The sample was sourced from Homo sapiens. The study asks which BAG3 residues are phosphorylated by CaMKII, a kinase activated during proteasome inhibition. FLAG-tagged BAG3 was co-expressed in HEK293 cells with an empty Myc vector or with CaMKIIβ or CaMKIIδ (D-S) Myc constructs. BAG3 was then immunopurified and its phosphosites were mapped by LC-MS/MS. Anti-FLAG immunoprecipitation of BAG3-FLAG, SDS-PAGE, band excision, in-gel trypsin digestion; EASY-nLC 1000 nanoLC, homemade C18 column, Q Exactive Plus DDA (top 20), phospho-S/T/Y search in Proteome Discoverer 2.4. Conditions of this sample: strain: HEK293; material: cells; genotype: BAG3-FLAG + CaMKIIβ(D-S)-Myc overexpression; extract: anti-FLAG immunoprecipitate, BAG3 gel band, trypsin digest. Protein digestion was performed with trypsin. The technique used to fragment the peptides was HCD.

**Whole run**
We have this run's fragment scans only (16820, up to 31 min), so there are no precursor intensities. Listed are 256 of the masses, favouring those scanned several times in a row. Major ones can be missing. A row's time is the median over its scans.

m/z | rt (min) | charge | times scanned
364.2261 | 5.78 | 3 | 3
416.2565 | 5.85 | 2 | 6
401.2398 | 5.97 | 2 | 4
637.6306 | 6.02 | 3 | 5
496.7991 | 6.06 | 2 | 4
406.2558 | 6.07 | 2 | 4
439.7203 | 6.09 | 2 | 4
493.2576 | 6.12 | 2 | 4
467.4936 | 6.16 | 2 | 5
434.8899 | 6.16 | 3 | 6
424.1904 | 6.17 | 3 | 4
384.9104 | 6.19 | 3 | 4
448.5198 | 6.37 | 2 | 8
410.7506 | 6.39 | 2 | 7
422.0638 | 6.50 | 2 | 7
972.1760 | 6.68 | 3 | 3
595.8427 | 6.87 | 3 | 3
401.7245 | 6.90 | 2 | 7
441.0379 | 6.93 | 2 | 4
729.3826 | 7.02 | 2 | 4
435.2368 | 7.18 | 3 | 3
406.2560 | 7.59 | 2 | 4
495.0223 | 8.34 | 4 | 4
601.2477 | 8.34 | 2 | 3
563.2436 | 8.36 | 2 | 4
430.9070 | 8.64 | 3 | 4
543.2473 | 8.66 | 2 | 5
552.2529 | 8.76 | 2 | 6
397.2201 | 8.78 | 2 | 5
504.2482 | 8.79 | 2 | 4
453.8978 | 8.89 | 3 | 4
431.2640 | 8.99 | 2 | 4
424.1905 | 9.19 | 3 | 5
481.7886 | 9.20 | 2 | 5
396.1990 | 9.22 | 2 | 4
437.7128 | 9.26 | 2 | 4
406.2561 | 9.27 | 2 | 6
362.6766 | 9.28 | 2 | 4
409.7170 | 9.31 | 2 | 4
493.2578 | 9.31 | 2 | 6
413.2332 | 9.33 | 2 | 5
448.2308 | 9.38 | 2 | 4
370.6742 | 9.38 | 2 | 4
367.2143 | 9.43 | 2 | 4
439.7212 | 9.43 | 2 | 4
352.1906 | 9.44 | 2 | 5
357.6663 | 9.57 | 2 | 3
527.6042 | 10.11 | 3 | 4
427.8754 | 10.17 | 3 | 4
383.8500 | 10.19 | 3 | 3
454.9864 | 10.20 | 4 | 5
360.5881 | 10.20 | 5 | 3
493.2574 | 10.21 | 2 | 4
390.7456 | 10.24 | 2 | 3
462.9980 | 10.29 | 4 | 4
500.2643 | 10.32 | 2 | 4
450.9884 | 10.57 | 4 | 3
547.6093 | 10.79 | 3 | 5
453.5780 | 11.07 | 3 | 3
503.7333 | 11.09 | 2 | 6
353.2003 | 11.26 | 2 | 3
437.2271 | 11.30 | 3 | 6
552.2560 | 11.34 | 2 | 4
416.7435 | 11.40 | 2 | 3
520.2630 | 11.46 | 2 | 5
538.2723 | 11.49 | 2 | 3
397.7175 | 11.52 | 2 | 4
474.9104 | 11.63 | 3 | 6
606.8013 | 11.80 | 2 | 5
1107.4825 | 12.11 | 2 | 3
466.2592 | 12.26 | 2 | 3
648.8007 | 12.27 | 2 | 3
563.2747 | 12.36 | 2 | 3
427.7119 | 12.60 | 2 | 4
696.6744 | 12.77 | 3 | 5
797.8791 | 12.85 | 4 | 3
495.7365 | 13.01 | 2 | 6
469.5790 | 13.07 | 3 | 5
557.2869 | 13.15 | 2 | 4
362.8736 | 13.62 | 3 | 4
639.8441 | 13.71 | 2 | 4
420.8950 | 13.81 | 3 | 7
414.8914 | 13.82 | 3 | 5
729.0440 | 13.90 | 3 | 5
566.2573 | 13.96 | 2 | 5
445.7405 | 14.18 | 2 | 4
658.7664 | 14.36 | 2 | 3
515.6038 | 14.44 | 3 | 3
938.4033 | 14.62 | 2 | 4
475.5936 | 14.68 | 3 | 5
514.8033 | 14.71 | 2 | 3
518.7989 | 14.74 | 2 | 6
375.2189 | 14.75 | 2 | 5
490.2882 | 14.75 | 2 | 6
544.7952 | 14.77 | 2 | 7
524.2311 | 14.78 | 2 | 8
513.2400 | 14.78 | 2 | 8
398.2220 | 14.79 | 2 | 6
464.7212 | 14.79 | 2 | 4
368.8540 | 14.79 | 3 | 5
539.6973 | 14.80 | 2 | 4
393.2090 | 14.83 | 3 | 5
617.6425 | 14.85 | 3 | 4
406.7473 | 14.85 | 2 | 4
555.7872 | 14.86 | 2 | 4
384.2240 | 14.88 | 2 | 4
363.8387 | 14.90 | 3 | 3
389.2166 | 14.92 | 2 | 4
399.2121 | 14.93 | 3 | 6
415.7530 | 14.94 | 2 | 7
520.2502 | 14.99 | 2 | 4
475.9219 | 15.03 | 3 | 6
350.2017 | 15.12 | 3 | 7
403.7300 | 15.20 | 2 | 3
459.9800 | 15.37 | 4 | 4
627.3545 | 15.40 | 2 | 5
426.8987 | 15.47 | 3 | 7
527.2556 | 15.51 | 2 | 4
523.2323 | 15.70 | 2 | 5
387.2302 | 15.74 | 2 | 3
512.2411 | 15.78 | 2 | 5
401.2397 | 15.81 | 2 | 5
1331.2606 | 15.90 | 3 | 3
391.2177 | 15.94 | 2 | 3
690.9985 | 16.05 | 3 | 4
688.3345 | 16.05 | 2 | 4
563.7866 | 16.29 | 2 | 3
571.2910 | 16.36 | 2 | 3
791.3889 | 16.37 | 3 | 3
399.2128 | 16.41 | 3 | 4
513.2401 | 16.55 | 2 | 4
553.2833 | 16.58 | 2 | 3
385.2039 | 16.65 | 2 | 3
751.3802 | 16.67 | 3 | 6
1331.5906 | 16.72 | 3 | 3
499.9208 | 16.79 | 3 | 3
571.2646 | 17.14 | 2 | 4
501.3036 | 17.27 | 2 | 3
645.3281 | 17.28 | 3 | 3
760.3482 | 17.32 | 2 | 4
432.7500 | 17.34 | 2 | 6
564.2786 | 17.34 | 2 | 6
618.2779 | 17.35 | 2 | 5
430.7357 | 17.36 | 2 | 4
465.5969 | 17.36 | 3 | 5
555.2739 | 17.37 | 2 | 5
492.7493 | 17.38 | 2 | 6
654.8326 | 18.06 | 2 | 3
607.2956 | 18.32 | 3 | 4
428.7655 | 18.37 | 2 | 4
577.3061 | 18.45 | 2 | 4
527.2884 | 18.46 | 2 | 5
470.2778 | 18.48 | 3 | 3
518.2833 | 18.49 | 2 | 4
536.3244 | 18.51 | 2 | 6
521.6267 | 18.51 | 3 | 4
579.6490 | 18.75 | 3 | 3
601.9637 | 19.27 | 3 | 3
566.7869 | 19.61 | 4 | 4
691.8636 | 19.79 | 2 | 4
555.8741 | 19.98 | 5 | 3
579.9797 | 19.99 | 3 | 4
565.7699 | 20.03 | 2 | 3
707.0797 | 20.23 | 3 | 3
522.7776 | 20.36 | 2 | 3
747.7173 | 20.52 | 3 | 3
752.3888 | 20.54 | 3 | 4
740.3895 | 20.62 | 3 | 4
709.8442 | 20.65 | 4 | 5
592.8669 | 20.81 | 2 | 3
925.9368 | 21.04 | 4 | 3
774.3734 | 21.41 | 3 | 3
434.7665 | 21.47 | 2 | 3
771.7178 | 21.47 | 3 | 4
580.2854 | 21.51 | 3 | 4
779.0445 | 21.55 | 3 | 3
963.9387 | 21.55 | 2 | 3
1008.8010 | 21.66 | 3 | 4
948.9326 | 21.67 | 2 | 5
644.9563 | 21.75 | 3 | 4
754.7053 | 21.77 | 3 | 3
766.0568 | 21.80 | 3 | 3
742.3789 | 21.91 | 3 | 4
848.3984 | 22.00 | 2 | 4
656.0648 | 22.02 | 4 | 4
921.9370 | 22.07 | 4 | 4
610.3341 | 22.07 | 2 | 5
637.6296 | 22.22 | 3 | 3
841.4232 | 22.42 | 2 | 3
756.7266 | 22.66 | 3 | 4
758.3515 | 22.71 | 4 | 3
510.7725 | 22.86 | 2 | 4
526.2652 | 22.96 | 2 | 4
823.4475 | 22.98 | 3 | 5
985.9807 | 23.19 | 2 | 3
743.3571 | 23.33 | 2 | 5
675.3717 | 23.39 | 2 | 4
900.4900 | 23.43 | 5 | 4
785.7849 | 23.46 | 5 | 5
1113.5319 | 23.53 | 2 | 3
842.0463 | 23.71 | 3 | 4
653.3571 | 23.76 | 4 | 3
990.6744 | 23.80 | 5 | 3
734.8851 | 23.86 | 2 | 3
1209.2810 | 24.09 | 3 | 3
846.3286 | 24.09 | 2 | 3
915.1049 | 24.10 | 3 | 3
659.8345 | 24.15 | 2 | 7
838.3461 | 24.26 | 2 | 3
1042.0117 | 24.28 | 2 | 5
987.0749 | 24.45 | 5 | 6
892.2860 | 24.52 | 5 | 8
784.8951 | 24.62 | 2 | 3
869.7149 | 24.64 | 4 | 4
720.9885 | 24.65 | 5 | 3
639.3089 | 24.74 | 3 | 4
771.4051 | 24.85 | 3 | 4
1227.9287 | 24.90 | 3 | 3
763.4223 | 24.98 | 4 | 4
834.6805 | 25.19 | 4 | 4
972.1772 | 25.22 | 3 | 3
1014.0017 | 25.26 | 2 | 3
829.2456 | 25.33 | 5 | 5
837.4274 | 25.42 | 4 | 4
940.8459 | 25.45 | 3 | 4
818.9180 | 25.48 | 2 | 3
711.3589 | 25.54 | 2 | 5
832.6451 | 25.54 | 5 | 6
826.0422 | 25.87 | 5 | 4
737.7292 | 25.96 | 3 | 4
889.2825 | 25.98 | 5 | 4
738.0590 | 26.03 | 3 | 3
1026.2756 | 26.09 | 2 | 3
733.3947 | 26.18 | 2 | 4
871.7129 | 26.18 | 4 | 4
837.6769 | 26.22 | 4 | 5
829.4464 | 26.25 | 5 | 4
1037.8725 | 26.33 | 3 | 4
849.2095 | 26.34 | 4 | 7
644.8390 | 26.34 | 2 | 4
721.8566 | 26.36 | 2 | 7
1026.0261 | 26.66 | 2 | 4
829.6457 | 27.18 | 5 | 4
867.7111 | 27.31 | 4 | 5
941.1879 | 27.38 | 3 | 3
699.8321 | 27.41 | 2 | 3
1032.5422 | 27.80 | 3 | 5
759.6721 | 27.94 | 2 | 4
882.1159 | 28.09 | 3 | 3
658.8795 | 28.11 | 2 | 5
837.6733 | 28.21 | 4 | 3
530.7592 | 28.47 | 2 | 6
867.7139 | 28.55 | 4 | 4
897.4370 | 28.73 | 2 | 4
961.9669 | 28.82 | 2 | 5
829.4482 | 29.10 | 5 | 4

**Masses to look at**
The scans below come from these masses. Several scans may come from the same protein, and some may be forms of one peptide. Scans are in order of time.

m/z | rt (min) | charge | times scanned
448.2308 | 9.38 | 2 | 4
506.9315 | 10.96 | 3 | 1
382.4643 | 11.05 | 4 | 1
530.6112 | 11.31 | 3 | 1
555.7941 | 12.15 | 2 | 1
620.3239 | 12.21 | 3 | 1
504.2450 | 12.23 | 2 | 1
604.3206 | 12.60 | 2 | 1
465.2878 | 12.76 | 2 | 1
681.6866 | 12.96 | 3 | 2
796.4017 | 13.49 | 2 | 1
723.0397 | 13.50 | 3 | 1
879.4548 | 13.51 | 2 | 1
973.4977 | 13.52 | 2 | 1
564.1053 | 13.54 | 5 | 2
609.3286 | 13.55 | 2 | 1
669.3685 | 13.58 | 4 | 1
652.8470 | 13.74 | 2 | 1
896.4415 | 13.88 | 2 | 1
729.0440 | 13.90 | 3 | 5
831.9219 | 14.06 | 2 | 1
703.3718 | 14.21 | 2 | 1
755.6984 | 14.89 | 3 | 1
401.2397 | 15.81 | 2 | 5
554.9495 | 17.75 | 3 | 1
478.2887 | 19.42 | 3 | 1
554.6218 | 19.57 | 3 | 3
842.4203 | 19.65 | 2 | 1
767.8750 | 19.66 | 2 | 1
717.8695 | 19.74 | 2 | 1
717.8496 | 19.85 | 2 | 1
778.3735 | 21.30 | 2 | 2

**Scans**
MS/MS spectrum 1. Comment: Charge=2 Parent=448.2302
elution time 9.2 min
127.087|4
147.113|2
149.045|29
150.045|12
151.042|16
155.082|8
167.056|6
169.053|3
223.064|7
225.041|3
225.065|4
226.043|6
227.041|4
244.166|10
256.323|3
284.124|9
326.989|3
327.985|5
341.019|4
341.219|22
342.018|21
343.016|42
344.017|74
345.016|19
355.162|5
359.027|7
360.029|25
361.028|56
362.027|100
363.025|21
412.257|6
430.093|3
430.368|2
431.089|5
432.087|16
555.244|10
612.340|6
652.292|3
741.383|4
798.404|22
Suggested sequence: PGEAEAPPK
Confidence: 99%
Ions assigned:
ion	m/z
a2	127.087
y1	147.113
b2	155.082
y2	244.166
b3	284.124
y3	341.219
b4	355.162
y4	412.257
b6	555.244
y6	612.340
b7	652.292
y7	741.383
y8	798.404

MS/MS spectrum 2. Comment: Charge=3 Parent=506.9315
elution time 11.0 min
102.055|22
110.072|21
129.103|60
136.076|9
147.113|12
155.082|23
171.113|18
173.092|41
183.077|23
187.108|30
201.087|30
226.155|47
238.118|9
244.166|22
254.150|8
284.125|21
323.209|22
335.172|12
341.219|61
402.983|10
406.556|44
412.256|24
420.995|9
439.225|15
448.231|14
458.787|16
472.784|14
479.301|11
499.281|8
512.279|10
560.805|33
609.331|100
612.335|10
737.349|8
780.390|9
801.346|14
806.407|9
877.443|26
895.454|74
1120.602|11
Against scan 1, this peptide measures about 623.33 Da heavier. Shared peaks include scan 1's y1, y2, y3, y4 and y6.
Suggested sequence: EATPPKPGEAEAPPK
Confidence: 99%
Ions assigned:
ion	m/z
a1	102.055
y1-H2O	129.103
y1	147.113
int PG	155.082
y3^2	171.113
a2	173.092
b2-H2O	183.077
b2	201.087
y2-H2O	226.155
y2	244.166
b3-H2O	284.125
y3-H2O	323.209
y3	341.219
y12^3	406.556
y4	412.256
y9-H2O^2	439.225
y9^2	448.231
y10^2	512.279
y11^2	560.805
y12^2	609.331
y6	612.335
y8-H2O	780.390
y9-H2O	877.443
y9	895.454
y11	1120.602

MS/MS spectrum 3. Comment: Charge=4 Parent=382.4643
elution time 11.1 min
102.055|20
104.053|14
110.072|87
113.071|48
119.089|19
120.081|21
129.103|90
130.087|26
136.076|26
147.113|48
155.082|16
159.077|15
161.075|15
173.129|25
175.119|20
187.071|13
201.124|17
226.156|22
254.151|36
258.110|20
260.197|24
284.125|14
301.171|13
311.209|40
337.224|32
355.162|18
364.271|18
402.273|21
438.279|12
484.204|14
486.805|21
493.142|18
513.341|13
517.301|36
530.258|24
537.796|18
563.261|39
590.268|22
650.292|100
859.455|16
Against scan 1, this peptide measures about 631.38 Da heavier. Shared peaks include that scan's b2, b3, b4 and y1.
Suggested sequence: PGEAEAPPKHPGVLK
Confidence: 99%
Ions assigned:
ion	m/z
imm. E	102.055
imm. H	110.072
y1-H2O	129.103
y1-NH3	130.087
y1	147.113
b2	155.082
int PGV	254.151
int GEA	258.110
y2	260.197
b3	284.125
b4	355.162
y8^2	438.279
b5	484.204
y9^2	486.805
y5	513.341

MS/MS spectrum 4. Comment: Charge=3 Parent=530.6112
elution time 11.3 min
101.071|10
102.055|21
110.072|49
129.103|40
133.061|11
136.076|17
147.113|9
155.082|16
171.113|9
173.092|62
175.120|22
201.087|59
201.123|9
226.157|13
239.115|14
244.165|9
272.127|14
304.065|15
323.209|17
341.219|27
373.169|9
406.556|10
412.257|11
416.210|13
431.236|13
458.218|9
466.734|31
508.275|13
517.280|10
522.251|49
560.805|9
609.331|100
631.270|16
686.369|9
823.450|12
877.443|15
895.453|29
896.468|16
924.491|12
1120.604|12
Relative to scan 2, the neutral mass is about 71.04 Da heavier. Shared peaks include scan 2's y2, y3, y3^2, y4, y9, y11, y11^2 and y12^2. Shifted by that mass: that scan's b2 to 272.127 (b3 here).
Suggested sequence: AEATPPKPGEAEAPPK
Confidence: 99%
Ions assigned:
ion	m/z
imm. E	102.055
y1-H2O	129.103
y1	147.113
int PG	155.082
y3^2	171.113
a2	173.092
b2	201.087
y2-H2O	226.157
y2	244.165
b3	272.127
y3-H2O	323.209
y3	341.219
b4	373.169
y4	412.257
y11^2	560.805
y12^2	609.331
y14-H2O^2	686.369
y9-H2O	877.443
y9	895.453
y11	1120.604

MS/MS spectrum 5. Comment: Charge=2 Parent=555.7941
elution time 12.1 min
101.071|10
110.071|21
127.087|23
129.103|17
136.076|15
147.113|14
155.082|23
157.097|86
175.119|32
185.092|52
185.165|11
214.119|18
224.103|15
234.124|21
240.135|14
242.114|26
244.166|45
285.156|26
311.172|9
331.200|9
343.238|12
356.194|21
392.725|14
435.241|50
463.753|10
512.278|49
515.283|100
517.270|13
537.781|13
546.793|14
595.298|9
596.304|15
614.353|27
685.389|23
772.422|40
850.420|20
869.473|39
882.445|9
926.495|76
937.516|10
Suggested sequence: SPGPSAVPSSPK
Confidence: 99%
Ions assigned:
ion	m/z
int PG-CO	127.087
y1-H2O	129.103
y1	147.113
int PG	155.082
a2	157.097
b2	185.092
a3	214.119
b3-H2O	224.103
b3	242.114
y2	244.166
y3	331.200
y9^2	435.241
y10^2	463.753
y11^2	512.278
y5	515.283
p-H2O^2	546.793
b7	596.304
y6	614.353
y7	685.389
y8	772.422
y9	869.473
y10	926.495

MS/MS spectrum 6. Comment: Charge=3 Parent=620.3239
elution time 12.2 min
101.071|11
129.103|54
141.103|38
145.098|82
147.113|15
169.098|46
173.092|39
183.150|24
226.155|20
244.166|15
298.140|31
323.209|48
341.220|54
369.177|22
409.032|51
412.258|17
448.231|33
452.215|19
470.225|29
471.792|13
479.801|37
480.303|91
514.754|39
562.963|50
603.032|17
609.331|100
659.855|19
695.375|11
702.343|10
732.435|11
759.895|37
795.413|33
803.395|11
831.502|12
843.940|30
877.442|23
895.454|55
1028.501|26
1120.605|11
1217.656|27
Relative to scan 4, this peptide measures about 269.14 Da heavier. Recurring here: scan 4's y1, y2, y3, y4, y9, y11 and y12^2. Moved by the same mass, divided by the ion's charge: that scan's b2 to 470.225 (b5 here), y11^2 to 695.375 (y14^2 here).
Suggested sequence: TAPAEATPPKPGEAEAPPK
Confidence: 99%
Ions assigned:
ion	m/z
y1-H2O	129.103
int AP-CO	141.103
a2	145.098
y1	147.113
int AP	169.098
b2	173.092
y2-H2O	226.155
y2	244.166
int PAE	298.140
y3-H2O	323.209
y3	341.220
int APAE	369.177
y4	412.258
y9^2	448.231
b5-H2O	452.215
b5	470.225
y17^3	562.963
y12^2	609.331
y13^2	659.855
y14^2	695.375
y15^2	759.895
y16^2	795.413
y17^2	843.940
y9-H2O	877.442
y9	895.454
y11	1120.605
y12	1217.656

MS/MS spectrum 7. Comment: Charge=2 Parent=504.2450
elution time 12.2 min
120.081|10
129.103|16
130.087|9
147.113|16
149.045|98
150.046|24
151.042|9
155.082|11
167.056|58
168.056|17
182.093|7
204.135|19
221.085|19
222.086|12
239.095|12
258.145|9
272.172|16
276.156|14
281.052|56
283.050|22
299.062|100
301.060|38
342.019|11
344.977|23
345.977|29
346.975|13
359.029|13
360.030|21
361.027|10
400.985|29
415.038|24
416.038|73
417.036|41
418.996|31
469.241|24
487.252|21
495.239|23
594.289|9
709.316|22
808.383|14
Suggested sequence: QAVDNFEGK
Confidence: 90%
Ions assigned:
ion	m/z
imm. F	120.081
y1-H2O	129.103
y1-NH3	130.087
y1	147.113
b2-H2O	182.093
y2	204.135
p-H2O^2	495.239
y5	594.289
y6	709.316
y7	808.383

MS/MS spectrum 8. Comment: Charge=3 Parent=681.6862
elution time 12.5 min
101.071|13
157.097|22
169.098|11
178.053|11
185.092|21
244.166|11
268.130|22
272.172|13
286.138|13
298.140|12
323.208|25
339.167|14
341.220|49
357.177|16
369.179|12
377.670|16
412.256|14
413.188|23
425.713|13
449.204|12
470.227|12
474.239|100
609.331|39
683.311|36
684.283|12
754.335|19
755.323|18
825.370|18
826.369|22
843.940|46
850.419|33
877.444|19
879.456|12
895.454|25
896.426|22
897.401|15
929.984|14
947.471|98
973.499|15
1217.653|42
Compared with scan 6, this peptide measures about 184.09 Da heavier. The peaks in common include that scan's y2, y3, y4, y9, y12, y12^2 and y17^2. Shifted by that mass: scan 6's b2 to 357.177 (b4 here).
Suggested sequence: PSTAPAEATPPKPGEAEAPPK
Confidence: 90%
Ions assigned:
ion	m/z
a2	157.097
int AP	169.098
b2	185.092
y2	244.166
b3-H2O	268.130
b3	286.138
int PAE	298.140
y3-H2O	323.208
b4-H2O	339.167
y3	341.220
b4	357.177
int APAE	369.179
y4	412.256
int PAEAT	470.227
y12^2	609.331
y17^2	843.940
y9-H2O	877.444
y18^2	879.456
y9	895.454
y19^2	929.984
y20^2	973.499
y12	1217.653

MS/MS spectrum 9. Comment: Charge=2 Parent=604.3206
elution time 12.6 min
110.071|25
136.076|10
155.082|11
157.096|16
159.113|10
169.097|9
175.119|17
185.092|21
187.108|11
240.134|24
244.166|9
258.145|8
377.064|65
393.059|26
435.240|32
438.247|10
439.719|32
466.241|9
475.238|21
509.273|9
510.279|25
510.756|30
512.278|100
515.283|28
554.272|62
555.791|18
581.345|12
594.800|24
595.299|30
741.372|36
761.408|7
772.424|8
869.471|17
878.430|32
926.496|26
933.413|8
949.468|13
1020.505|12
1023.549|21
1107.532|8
Against scan 5, this peptide measures about 97.05 Da heavier. Recurring here: scan 5's y2, y5, y8, y9, y9^2, y10 and y11^2.
Suggested sequence: PSPGPSAVPSSPK
Confidence: 99%
Ions assigned:
ion	m/z
a2	157.096
b2	185.092
int SAV-H2O	240.134
y2	244.166
int SAV	258.145
y9^2	435.240
int PGPSAV	509.273
y11^2	512.278
y5	515.283
y12^2	555.791
y8	772.424
y9	869.471
y10	926.496
y11	1023.549

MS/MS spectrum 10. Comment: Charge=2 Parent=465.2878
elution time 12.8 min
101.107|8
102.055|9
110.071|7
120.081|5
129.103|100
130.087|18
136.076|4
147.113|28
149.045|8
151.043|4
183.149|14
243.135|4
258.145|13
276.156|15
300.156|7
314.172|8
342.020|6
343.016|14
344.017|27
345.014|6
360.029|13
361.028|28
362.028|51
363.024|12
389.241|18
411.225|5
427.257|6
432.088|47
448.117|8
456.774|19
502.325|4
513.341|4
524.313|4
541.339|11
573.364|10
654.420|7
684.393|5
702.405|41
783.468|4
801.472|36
Suggested sequence: KVEAILEK
Confidence: 99%
Ions assigned:
ion	m/z
a1	101.107
imm. E	102.055
y1-H2O	129.103
y1-NH3	130.087
y1	147.113
y2-H2O	258.145
y2	276.156
int VEA	300.156
int EAI	314.172
y3	389.241
b4-NH3	411.225
int EAIL	427.257
p-NH3^2	456.774
y4	502.325
a5	513.341
b5-NH3	524.313
b5	541.339
y5	573.364
b6	654.420
y6-H2O	684.393
y6	702.405
b7	783.468
y7	801.472

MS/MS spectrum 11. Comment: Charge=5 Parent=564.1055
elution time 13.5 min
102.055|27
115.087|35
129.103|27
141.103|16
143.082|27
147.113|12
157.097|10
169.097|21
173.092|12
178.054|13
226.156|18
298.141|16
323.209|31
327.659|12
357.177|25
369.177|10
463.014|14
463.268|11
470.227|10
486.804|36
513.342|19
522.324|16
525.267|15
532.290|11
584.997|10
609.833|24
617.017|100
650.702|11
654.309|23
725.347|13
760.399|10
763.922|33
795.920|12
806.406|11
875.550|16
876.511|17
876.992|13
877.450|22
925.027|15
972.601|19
Against scan 3, this peptide measures about 1289.66 Da heavier. The peaks in common include scan 3's y1, y5 and y9^2.
Suggested sequence: AAPSTAPAEATPPKPGEAEAPPKHPGVLK
Confidence: 90%
Ions assigned:
ion	m/z
imm. E	102.055
a2	115.087
y1-H2O	129.103
int AP-CO	141.103
b2	143.082
y1	147.113
int GV	157.097
int AP	169.097
int TA	173.092
int PK	226.156
int PAE	298.141
int PPK	323.209
int APST	357.177
int APAE	369.177
int PAEAT	470.227
y9^2	486.804
y5	513.342
y10^2	522.324
int PSTAPA	525.267
y18^3	617.017
y19^3	650.702
y15^2	763.922
y8	875.550
y18^2	925.027
y9	972.601

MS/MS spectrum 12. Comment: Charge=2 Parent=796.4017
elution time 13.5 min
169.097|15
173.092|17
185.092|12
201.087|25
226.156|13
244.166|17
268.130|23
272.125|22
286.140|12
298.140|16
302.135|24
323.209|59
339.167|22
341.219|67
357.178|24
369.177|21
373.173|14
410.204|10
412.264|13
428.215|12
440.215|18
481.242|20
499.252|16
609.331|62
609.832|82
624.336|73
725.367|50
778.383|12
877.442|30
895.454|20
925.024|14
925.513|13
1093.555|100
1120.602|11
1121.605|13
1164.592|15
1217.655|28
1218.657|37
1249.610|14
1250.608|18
Suggested sequence: AAPSTAPAEATPPKPGE
Confidence: 90%
Ions assigned:
ion	m/z
int PST-H2O	268.130
int AEA	272.125
int PST	286.140
int PAE	298.140
y3	302.135
int PPK	323.209
int APST	357.178
int APAE	369.177
int AEAT	373.173
b5-H2O	410.204
b5	428.215
b6-H2O	481.242
b6	499.252
y6	624.336
y15^2	725.367
y11	1093.555
y12	1164.592

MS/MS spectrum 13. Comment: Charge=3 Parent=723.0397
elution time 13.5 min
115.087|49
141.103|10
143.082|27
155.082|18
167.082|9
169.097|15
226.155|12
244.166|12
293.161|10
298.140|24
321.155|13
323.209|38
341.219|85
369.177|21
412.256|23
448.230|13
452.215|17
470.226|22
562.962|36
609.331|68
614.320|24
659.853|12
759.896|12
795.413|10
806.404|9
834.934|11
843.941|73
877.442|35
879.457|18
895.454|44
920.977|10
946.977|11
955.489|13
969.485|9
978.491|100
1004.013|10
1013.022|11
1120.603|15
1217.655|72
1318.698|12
Compared with scan 8, this peptide measures about 124.06 Da heavier. Shared peaks include that scan's y2, y3, y4, y9, y12, y12^2, y17^2 and y18^2.
Suggested sequence: AAPST[Dehydrated]APAEATPPKPGEAEAPPK
Confidence: 75%
Alternatives: AAPS[Dehydrated]TAPAEATPPKPGEAEAPPK 15%
These differ only in where the modification sits.
Ions assigned (first sequence):
ion	m/z
a2	115.087
int AP-CO	141.103
b2	143.082
int T[Dehydrated]A	155.082
int AP	169.097
y2-H2O	226.155
y2	244.166
int PAE	298.140
y3-H2O	323.209
y3	341.219
int APAE	369.177
y4	412.256
y9^2	448.230
int PAEAT	470.226
y12^2	609.331
y13^2	659.853
y15^2	759.896
y16^2	795.413
y17-H2O^2	834.934
y17^2	843.941
y9-H2O	877.442
y18^2	879.457
y9	895.454
y19^2	920.977
y20-H2O^2	955.489
y21-H2O^2	1004.013
y21^2	1013.022
y11	1120.603
y12	1217.655
y13	1318.698

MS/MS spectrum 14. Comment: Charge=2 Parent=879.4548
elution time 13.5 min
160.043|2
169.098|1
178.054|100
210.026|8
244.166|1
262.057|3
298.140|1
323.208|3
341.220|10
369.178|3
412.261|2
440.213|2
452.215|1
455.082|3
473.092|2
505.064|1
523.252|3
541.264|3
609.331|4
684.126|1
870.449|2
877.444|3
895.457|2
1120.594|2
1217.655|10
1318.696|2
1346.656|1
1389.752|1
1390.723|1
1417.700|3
Against scan 6, the neutral mass is about 101.05 Da lighter. The peaks in common include that scan's y2, y3, y4, y9, y11, y12 and y12^2. Moved by the same mass: that scan's b5 to 369.178 (b4 here).
Suggested sequence: APAEATPPKPGEAEAPPK
Confidence: 99%
Ions assigned:
ion	m/z
b2	169.098
y2	244.166
int PAE	298.140
y3-H2O	323.208
y3	341.220
b4	369.178
y4	412.261
b5	440.213
b6-H2O	523.252
b6	541.264
y12^2	609.331
p-H2O^2	870.449
y9-H2O	877.444
y9	895.457
y11	1120.594
y12	1217.655
y13	1318.696
b14	1346.656
y14	1389.752
b15	1417.700

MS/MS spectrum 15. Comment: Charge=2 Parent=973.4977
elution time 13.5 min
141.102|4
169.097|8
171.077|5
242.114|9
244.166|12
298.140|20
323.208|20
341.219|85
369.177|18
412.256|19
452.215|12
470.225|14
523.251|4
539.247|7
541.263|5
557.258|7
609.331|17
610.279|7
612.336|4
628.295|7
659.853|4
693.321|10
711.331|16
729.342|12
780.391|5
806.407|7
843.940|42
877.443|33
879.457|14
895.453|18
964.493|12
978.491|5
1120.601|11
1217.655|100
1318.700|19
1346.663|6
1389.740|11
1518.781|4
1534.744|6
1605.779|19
Relative to scan 6, this peptide measures about 87.03 Da heavier. The peaks in common include scan 6's y3, y4, y9, y11, y12, y12^2, y13^2 and y17^2. Moved by the same mass: that scan's b5 to 557.258 (b6 here).
Suggested sequence: STAPAEATPPKPGEAEAPPK
Confidence: 99%
Ions assigned:
ion	m/z
int AP-CO	141.102
int AP	169.097
b2-H2O	171.077
b3-H2O	242.114
y2	244.166
int PAE	298.140
y3-H2O	323.208
y3	341.219
int APAE	369.177
y4	412.256
int PAEAT	470.225
b6-H2O	539.247
b6	557.258
y12^2	609.331
b7-H2O	610.279
y6	612.336
b7	628.295
y13^2	659.853
b8-H2O	711.331
b8	729.342
y8-H2O	780.391
y17^2	843.940
y9-H2O	877.443
y18^2	879.457
y9	895.453
p-H2O^2	964.493
y11	1120.601
y12	1217.655
y13	1318.700
y14	1389.740
y15	1518.781
b16	1534.744
b17	1605.779

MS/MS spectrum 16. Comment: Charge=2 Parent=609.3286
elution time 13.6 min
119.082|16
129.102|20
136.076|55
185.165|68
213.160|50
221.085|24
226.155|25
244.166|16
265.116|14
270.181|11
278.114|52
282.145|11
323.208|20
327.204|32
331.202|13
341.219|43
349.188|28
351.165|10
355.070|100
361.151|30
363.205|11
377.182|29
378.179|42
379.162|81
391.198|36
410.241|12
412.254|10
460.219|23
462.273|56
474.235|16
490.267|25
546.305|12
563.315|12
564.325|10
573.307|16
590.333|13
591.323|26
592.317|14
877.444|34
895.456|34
Relative to scan 2, the neutral mass is about 301.13 Da lighter. Shared peaks include that scan's y2, y3, y4 and y9.
Suggested sequence: PPKPGEAEAPPK
Confidence: 70%
Alternatives: something else 30%
Ions assigned:
ion	m/z
y1-H2O	129.102
y2-H2O	226.155
y2	244.166
b3	323.208
y3	341.219
y4	412.254
b9	877.444
y9	895.456

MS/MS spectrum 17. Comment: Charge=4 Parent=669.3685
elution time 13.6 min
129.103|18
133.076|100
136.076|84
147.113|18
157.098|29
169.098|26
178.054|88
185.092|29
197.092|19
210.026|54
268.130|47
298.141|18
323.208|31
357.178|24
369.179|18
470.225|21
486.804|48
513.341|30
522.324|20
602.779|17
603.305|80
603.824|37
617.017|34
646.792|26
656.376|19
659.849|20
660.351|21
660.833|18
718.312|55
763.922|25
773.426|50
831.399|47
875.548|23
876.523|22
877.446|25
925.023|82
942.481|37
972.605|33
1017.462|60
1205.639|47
Against scan 11, the neutral mass is about 142.05 Da lighter. Shared peaks include that scan's y5, y8, y9, y9^2, y10^2, y15^2, y18^2 and y18^3.
Suggested sequence: PSTAPAEATPPKPGEAEAPPKHPGVLK
Confidence: 90%
Ions assigned:
ion	m/z
y1-H2O	129.103
y1	147.113
a2	157.098
b2	185.092
b3-H2O	268.130
int PAE	298.141
int PPK	323.208
b4	357.178
int APAE	369.179
int PAEAT	470.225
y9^2	486.804
y5	513.341
y10^2	522.324
y18^3	617.017
y15^2	763.922
y23^3	773.426
y8	875.548
y18^2	925.023
y9	972.605

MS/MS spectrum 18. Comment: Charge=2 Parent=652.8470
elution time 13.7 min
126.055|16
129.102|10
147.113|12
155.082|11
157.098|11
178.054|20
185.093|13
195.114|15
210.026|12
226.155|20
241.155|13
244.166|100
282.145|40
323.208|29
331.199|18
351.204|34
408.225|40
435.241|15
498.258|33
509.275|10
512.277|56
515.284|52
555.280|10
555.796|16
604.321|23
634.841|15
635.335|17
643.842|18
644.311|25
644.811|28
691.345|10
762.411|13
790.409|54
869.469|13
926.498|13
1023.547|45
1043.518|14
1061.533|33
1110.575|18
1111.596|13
Relative to scan 9, this peptide measures about 97.05 Da heavier. Shared peaks include that scan's y2, y5, y9, y9^2, y10, y11, y11^2 and y12^2. Shifted by that mass: that scan's b2 to 282.145 (b3 here).
Suggested sequence: PPSPGPSAVPSSPK
Confidence: 99%
Ions assigned:
ion	m/z
y1-H2O	129.102
y1	147.113
int PG	155.082
int PS-CO	157.098
int PS	185.093
b2	195.114
y2-H2O	226.155
y2	244.166
b3	282.145
y3	331.199
y9^2	435.241
y5-NH3	498.258
int PGPSAV	509.275
y11^2	512.277
y5	515.284
y12^2	555.796
y13^2	604.321
p-H2O^2	643.842
b8	691.345
a9	762.411
b9	790.409
y9	869.469
y10	926.498
y11	1023.547
b12-H2O	1043.518
b12	1061.533
y12	1110.575

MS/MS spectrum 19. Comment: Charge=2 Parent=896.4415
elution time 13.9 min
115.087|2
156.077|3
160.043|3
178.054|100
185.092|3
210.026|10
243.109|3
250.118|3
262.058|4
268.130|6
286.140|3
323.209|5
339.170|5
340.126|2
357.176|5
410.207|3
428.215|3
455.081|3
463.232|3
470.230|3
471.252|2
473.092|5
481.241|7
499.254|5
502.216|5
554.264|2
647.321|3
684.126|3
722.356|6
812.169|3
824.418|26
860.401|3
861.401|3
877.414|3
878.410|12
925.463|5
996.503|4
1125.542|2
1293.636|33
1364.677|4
Against scan 12, this peptide measures about 200.08 Da heavier. Recurring here: that scan's b5 and b6. Shifted by that mass: scan 12's y3 to 502.216 (y5 here), y6 to 824.418 (y8 here), y11 to 1293.636 (y13 here), y12 to 1364.677 (y14 here).
Suggested sequence: AAPSTAPAEATPPKPGEAE
Confidence: 90%
Ions assigned:
ion	m/z
a2	115.087
int PST-H2O	268.130
int PST	286.140
int PPK	323.209
int APST	357.176
b5-H2O	410.207
b5	428.215
y9^2	463.232
b6-H2O	481.241
b6	499.254
y5	502.216
y13^2	647.321
y8	824.418
y9	925.463
y10	996.503
y11	1125.542
y13	1293.636
y14	1364.677

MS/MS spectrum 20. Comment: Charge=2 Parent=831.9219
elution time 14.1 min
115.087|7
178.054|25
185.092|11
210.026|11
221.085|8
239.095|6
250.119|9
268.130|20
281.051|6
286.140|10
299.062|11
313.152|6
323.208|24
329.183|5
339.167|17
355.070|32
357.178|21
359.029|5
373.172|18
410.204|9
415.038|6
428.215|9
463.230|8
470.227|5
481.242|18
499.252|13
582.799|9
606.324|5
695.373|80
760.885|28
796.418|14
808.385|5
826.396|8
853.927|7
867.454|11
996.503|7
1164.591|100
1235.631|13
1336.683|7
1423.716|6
Against scan 12, this peptide measures about 71.04 Da heavier. The peaks in common include scan 12's b5 and b6. Shifted by that mass, divided by the ion's charge: that scan's y3 to 373.172 (y4 here), y6 to 695.373 (y7 here), y11 to 1164.591 (y12 here), y12 to 1235.631 (y13 here), y15^2 to 760.885 (y16^2 here).
Suggested sequence: AAPSTAPAEATPPKPGEA
Confidence: 99%
Ions assigned:
ion	m/z
a2	115.087
int PS	185.092
int PST-H2O	268.130
int PST	286.140
int PPK	323.208
int APST	357.178
y4	373.172
b5-H2O	410.204
b5	428.215
int PAEAT	470.227
b6-H2O	481.242
b6	499.252
y12^2	582.799
int PPKPGE	606.324
y7	695.373
y16^2	760.885
y8	796.418
y9	867.454
y10	996.503
y12	1164.591
y13	1235.631
y14	1336.683
y15	1423.716

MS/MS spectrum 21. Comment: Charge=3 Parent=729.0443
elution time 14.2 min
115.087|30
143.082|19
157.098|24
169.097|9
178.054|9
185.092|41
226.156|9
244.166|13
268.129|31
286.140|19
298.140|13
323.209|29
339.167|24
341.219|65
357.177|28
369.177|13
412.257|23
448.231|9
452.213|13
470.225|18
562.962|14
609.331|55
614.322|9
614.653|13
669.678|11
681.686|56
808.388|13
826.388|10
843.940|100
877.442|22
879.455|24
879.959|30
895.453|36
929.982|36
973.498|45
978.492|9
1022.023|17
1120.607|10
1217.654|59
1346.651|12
Relative to scan 8, the neutral mass is about 142.07 Da heavier. Recurring here: scan 8's y4, y9, y12, y12^2, y17^2, y18^2, y19^2 and y20^2.
Suggested sequence: AAPSTAPAEATPPKPGEAEAPPK
Confidence: 99%
Ions assigned:
ion	m/z
a2	115.087
b2	143.082
int PS-CO	157.098
int AP	169.097
int PS	185.092
y2-H2O	226.156
y2	244.166
int PST-H2O	268.129
int PST	286.140
int PAE	298.140
y3-H2O	323.209
y3	341.219
int APST	357.177
int APAE	369.177
y4	412.257
y9^2	448.231
int PAEAT	470.225
y12^2	609.331
y21^3	681.686
y17^2	843.940
y9-H2O	877.442
y18^2	879.455
y18^2 isotope	879.959
y9	895.453
y19^2	929.982
y20^2	973.498
y21^2	1022.023
y11	1120.607
y12	1217.654

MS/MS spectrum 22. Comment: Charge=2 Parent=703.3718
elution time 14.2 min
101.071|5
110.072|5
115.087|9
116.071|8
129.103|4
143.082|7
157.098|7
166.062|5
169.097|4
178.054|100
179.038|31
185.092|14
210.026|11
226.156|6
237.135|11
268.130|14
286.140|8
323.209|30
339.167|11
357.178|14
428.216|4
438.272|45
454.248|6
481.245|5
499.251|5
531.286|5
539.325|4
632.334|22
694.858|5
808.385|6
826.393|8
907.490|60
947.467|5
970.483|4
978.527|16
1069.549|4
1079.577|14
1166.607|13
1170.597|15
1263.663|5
Relative to scan 12, the neutral mass is about 186.06 Da lighter. Shared peaks include scan 12's b5 and b6. Moved by the same mass, divided by the ion's charge: scan 12's y3 to 116.071 (y1 here), y6 to 438.272 (y4 here), y11 to 907.490 (y9 here), y12 to 978.527 (y10 here), y15^2 to 632.334 (y13^2 here).
Suggested sequence: AAPSTAPAEATPPKP
Confidence: 99%
Ions assigned:
ion	m/z
a2	115.087
y1	116.071
b2	143.082
int PS-CO	157.098
int AP	169.097
int PS	185.092
y2-H2O	226.156
int PST-H2O	268.130
int PST	286.140
y3-H2O	323.209
int APST	357.178
b5	428.216
y4	438.272
y9^2	454.248
b6-H2O	481.245
b6	499.251
y11-H2O^2	531.286
y5	539.325
y13^2	632.334
p-NH3^2	694.858
y9	907.490
y10	978.527
y11	1079.577
y12	1166.607
y13	1263.663

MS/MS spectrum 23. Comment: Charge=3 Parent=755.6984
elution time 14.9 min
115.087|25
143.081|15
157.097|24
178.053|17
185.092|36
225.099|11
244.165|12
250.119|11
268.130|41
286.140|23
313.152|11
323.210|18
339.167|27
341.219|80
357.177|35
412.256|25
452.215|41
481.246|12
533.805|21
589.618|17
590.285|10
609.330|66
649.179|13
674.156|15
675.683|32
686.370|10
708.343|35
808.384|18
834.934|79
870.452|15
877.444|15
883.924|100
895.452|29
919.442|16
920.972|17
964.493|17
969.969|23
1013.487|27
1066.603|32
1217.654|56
Relative to scan 21, the neutral mass is about 79.96 Da heavier. Shared peaks include scan 21's b2, y2, y3, y4, y9, y12 and y12^2. Shifted by that mass, divided by the ion's charge: scan 21's y17^2 to 883.924, y18^2 to 919.442, y19^2 to 969.969, y20^2 to 1013.487, y21^3 to 708.343.
Suggested sequence: AAPSTAPAEAT[Phospho]PPKPGEAEAPPK
Confidence: 99%
Ions assigned:
ion	m/z
a2	115.087
b2	143.081
int PS-CO	157.097
int PS	185.092
y2	244.165
int PST-H2O	268.130
int PST	286.140
y3-H2O	323.210
y3	341.219
int APST	357.177
y4	412.256
b6-H2O	481.246
y12^2	609.330
y14-H3PO4^2	686.370
y21^3	708.343
y17-H3PO4^2	834.934
y18-H3PO4^2	870.452
y9-H2O	877.444
y17^2	883.924
y9	895.452
y18^2	919.442
y19-H3PO4^2	920.972
y20-H3PO4^2	964.493
y19^2	969.969
y20^2	1013.487
y12	1217.654

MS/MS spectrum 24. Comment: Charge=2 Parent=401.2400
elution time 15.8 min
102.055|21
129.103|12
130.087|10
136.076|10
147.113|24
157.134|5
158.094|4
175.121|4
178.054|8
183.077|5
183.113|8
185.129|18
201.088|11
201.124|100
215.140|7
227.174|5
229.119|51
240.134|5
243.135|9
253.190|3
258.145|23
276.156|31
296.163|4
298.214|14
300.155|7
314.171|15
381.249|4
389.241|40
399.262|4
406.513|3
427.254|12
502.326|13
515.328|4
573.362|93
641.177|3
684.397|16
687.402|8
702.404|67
Compared with scan 10, the neutral mass is about 128.10 Da lighter. The peaks in common include that scan's y1, y2, y3, y4, y5 and y6.
Suggested sequence: VEAILEK
Confidence: 99%
Ions assigned:
ion	m/z
imm. E	102.055
y1-H2O	129.103
y1-NH3	130.087
y1	147.113
int AI-CO	157.134
int EA-H2O	183.077
int AI	185.129
int EA	201.088
a2	201.124
int LE-CO	215.140
b2	229.119
int LE	243.135
y2-H2O	258.145
y2	276.156
int EAI-H2O	296.163
int AIL	298.214
b3	300.155
int EAI	314.171
y3	389.241
int EAIL	427.254
y4	502.326
y5	573.362
y6-H2O	684.397
y6	702.404

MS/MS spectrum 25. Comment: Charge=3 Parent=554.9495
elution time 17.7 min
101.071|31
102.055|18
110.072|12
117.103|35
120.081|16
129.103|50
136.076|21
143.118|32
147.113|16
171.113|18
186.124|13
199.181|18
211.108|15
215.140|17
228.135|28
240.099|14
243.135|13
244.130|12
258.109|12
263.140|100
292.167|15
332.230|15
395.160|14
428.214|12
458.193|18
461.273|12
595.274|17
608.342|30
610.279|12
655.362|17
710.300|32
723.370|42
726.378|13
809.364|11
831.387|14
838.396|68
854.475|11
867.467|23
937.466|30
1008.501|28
Suggested sequence: VQGLEQAVDN[Deamidated]FEGKK
Confidence: 99%
Ions assigned:
ion	m/z
imm. Q	101.071
imm. E	102.055
imm. F	120.081
y1-H2O	129.103
y1	147.113
b2-NH3	211.108
b2	228.135
y3	332.230
int QGLE	428.214
y4	461.273
y5	608.342
y6	723.370
b7	726.378
y7	838.396
y8	937.466
y9	1008.501

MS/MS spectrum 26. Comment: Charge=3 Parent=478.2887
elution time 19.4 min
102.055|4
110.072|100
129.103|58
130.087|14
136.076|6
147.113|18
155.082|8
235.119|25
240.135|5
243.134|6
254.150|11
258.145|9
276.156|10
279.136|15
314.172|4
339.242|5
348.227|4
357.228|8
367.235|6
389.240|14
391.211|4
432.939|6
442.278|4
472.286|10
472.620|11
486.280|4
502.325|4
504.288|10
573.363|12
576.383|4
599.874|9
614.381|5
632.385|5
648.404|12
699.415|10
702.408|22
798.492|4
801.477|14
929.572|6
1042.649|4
Compared with scan 10, this peptide measures about 503.28 Da heavier. Recurring here: that scan's y1, y2, y3, y4, y5, y6 and y7.
Suggested sequence: HPGVLKVEAILEK
Confidence: 99%
Ions assigned:
ion	m/z
imm. E	102.055
imm. H	110.072
y1-H2O	129.103
y1-NH3	130.087
y1	147.113
int PG	155.082
b2	235.119
int LE	243.134
int PGV	254.150
y2-H2O	258.145
y2	276.156
int EAI	314.172
b7-H2O^2	357.228
int PGVL	367.235
y3	389.240
b4	391.211
p-H2O^3	472.286
p-NH3^3	472.620
b5-H2O	486.280
y4	502.325
b5	504.288
y5	573.363
y11^2	599.874
b6-H2O	614.381
b6	632.385
y12^2	648.404
y6	702.408
y7	801.477
y8	929.572
y9	1042.649

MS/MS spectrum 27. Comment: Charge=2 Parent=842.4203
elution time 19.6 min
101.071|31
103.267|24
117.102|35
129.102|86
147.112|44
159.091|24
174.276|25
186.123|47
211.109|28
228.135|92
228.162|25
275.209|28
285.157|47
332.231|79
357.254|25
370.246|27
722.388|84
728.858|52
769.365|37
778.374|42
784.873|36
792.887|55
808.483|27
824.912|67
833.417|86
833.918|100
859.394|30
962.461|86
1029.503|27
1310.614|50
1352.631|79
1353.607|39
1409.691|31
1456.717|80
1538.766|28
Against scan 25, the neutral mass is about 21.00 Da heavier. The peaks in common include scan 25's b2, y1 and y3. Moved by the same mass: scan 25's y7 to 859.394, y9 to 1029.503.
Suggested sequence: VQGLEQAVDNFEGKK + a sodium ion in place of a proton (+21.982 Da) (site open)
Confidence: 90%
Ions assigned:
ion	m/z
imm. Q	101.071
y1-H2O	129.102
y1	147.112
int GK	186.123
b2-NH3	211.109
b2	228.135
y2	275.209
b3	285.157
y3	332.231
y6	722.388
y13^2	728.858
b14^2	769.365
y14^2	792.887
p-H2O^2	833.417
p-NH3^2	833.918
y7	859.394
b9	962.461
y9	1029.503
y13	1456.717

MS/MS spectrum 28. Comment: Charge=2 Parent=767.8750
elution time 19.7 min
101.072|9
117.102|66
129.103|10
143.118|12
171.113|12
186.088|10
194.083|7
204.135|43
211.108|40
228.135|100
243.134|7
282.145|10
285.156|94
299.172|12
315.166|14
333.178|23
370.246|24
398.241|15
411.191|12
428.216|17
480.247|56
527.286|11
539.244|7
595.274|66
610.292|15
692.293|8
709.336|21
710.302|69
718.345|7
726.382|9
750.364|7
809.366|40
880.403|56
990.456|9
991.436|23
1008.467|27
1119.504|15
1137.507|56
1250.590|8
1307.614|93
Relative to scan 25, the neutral mass is about 128.09 Da lighter. The peaks in common include that scan's b2 and b7. Shifted by that mass: that scan's y3 to 204.135 (y2 here), y4 to 333.178 (y3 here), y5 to 480.247 (y4 here), y6 to 595.274 (y5 here), y7 to 710.302 (y6 here).
Suggested sequence: VQGLEQAVDN[Deamidated]FEGK
Confidence: 99%
Ions assigned:
ion	m/z
imm. Q	101.072
y1-H2O	129.103
int GL-CO	143.118
int GL	171.113
int QG	186.088
y2	204.135
b2-NH3	211.108
b2	228.135
int LE	243.134
b3	285.156
int QGL	299.172
y3-H2O	315.166
y3	333.178
a4	370.246
b4	398.241
int QGLE	428.216
y4	480.247
b5	527.286
y5	595.274
y6-H2O	692.293
y13-H2O^2	709.336
y6	710.302
y13^2	718.345
b7	726.382
y7	809.366
y8	880.403
y9-H2O	990.456
y9-NH3	991.436
y9	1008.467
y10-H2O	1119.504
y10	1137.507
y11	1250.590
y12	1307.614

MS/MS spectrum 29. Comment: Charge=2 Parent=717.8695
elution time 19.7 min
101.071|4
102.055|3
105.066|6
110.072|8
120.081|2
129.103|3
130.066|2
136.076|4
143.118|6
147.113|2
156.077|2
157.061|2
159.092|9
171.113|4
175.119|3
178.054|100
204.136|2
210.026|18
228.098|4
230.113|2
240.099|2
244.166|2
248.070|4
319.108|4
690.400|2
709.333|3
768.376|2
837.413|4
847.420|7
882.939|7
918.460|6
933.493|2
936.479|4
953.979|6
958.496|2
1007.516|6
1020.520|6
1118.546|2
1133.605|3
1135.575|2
Suggested sequence: GLEQAVDNFEGKK
Confidence: 90%
Ions assigned:
ion	m/z
imm. Q	101.071
imm. E	102.055
imm. F	120.081
y1-H2O	129.103
a2	143.118
y1	147.113
b2	171.113
y7	837.413
y8	936.479
y9	1007.516
y10-NH3	1118.546
y10	1135.575

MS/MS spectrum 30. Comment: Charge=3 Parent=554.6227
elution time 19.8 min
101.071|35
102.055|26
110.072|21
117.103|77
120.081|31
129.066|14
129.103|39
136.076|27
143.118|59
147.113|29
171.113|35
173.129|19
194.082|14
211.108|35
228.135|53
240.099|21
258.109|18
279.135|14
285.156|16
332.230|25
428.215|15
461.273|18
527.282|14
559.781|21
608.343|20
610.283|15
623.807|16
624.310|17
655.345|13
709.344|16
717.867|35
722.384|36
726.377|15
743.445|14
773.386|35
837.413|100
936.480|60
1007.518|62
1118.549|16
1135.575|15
Compared with scan 25, the neutral mass is about 0.98 Da lighter. The peaks in common include scan 25's b2, b7, y1, y3, y4 and y5. Shifted by that mass: that scan's y6 to 722.384, y7 to 837.413, y8 to 936.480, y9 to 1007.518.
Suggested sequence: VQGLEQAVDNFEGKK
Confidence: 99%
Ions assigned:
ion	m/z
imm. Q	101.071
imm. E	102.055
imm. F	120.081
y1-H2O	129.103
int GL-CO	143.118
y1	147.113
int GL	171.113
b2-NH3	211.108
b2	228.135
int EQ-H2O	240.099
int EQ	258.109
b3	285.156
y3	332.230
int QGLE	428.215
y4	461.273
b5	527.282
y10-NH3^2	559.781
y5	608.343
y11-H2O^2	623.807
y11-H2O^2 isotope	624.310
b6	655.345
y13^2	717.867
y6	722.384
b7	726.377
y14-NH3^2	773.386
y7	837.413
y8	936.480
y9	1007.518
y10-NH3	1118.549
y10	1135.575

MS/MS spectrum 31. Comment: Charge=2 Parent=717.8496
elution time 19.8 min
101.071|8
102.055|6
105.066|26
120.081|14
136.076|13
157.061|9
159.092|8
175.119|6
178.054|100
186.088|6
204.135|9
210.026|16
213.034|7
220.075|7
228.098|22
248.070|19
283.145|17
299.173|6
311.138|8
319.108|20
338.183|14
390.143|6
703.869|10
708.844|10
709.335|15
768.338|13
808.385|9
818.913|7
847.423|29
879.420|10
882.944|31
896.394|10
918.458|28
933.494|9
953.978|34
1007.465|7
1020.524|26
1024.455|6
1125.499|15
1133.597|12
Suggested sequence: QGLEQAVDNFEGK
Confidence: 85%
Alternatives: something else 15%
Ions assigned:
ion	m/z
a1	101.071
imm. E	102.055
imm. F	120.081
b2	186.088
y2	204.135
b3	299.173
p-H2O^2	708.844
p-NH3^2	709.335
y7	808.385
y8	879.420

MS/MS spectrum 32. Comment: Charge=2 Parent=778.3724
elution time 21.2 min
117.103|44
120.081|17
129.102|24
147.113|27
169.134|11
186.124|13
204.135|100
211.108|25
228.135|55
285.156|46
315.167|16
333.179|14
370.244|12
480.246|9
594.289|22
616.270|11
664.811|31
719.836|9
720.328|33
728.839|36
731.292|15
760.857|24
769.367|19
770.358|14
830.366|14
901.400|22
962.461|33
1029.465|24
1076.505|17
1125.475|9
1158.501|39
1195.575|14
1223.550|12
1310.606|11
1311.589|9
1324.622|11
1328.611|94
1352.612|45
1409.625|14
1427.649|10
Relative to scan 27, the neutral mass is about 128.10 Da lighter. Recurring here: that scan's b2, b3, b9 and y1. Moved by the same mass: that scan's y3 to 204.135 (y2 here), y6 to 594.289 (y5 here), y7 to 731.292 (y6 here), y9 to 901.400 (y8 here), y13 to 1328.611 (y12 here).
Suggested sequence: VQGLEQAVDNFEGK + a sodium ion in place of a proton (+21.982 Da) (site open)
Confidence: 90%
Ions assigned:
ion	m/z
imm. F	120.081
y1-H2O	129.102
y1	147.113
y2-H2O	186.124
y2	204.135
b2-NH3	211.108
b2	228.135
b3	285.156
y3-H2O	315.167
y3	333.179
y4	480.246
y5	594.289
y12^2	664.811
y13-H2O^2	719.836
y13-NH3^2	720.328
y13^2	728.839
y6	731.292
p-H2O^2	769.367
y7	830.366
y8	901.400
b9	962.461
y9	1029.465
b10	1076.505
y10	1158.501
y12-H2O	1310.606
y12-NH3	1311.589
a12	1324.622
y12	1328.611
b12	1352.612
b13	1409.625

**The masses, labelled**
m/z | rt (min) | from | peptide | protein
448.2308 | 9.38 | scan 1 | PGEAEAPPK | BAG3
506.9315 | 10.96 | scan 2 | EATPPKPGEAEAPPK | BAG3
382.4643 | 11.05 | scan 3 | PGEAEAPPKHPGVLK | BAG3
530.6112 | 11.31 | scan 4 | AEATPPKPGEAEAPPK | BAG3
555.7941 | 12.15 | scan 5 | SPGPSAVPSSPK | BAG3
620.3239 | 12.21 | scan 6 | TAPAEATPPKPGEAEAPPK | BAG3
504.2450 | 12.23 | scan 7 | QAVDNFEGK | BAG3
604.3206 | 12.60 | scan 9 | PSPGPSAVPSSPK | BAG3
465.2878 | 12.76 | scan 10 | KVEAILEK | BAG3
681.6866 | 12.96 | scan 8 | PSTAPAEATPPKPGEAEAPPK | BAG3
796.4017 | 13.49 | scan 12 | AAPSTAPAEATPPKPGE | BAG3
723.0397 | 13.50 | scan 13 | AAPST[Dehydrated]APAEATPPKPGEAEAPPK (site uncertain) | BAG3
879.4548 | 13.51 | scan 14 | APAEATPPKPGEAEAPPK | BAG3
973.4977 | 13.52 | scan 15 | STAPAEATPPKPGEAEAPPK | BAG3
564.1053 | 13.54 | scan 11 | AAPSTAPAEATPPKPGEAEAPPKHPGVLK | BAG3
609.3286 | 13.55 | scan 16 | PPKPGEAEAPPK (uncertain) | BAG3, if the peptide is right
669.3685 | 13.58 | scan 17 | PSTAPAEATPPKPGEAEAPPKHPGVLK | BAG3
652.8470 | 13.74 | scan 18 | PPSPGPSAVPSSPK | BAG3
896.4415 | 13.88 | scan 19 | AAPSTAPAEATPPKPGEAE | BAG3
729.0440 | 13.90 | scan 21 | AAPSTAPAEATPPKPGEAEAPPK | BAG3
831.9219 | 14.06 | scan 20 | AAPSTAPAEATPPKPGEA | BAG3
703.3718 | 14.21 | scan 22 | AAPSTAPAEATPPKP | BAG3
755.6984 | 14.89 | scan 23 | AAPSTAPAEAT[Phospho]PPKPGEAEAPPK | BAG3
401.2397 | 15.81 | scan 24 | VEAILEK | BAG3
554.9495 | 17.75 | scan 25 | VQGLEQAVDN[Deamidated]FEGKK | BAG3
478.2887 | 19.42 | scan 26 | HPGVLKVEAILEK | BAG3
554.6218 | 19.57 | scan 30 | VQGLEQAVDNFEGKK | BAG3
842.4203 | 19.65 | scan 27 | VQGLEQAVDNFEGKK, carrying a sodium ion in place of a proton (+21.982 Da) at an undetermined site | BAG3
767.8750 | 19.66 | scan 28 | VQGLEQAVDN[Deamidated]FEGK | BAG3
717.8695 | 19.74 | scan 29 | GLEQAVDNFEGKK | BAG3
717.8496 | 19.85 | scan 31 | QGLEQAVDNFEGK | BAG3
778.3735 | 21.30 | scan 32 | VQGLEQAVDNFEGK, carrying a sodium ion in place of a proton (+21.982 Da) at an undetermined site | BAG3

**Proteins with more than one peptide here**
- Scans 1, 2, 3, 4, 5, 6, 7, 8, 9, 10, 11, 12, 13, 14, 15, 17, 18, 19, 20, 21, 22, 23, 24, 25, 26, 27, 28, 29, 30, 31 and 32: 26 peptides of BAG family molecular chaperone regulator 3 (BAG3, O95817). These scans cover residues 375-388 and 396-446 of its 575 residues. Scan 16 may belong here too.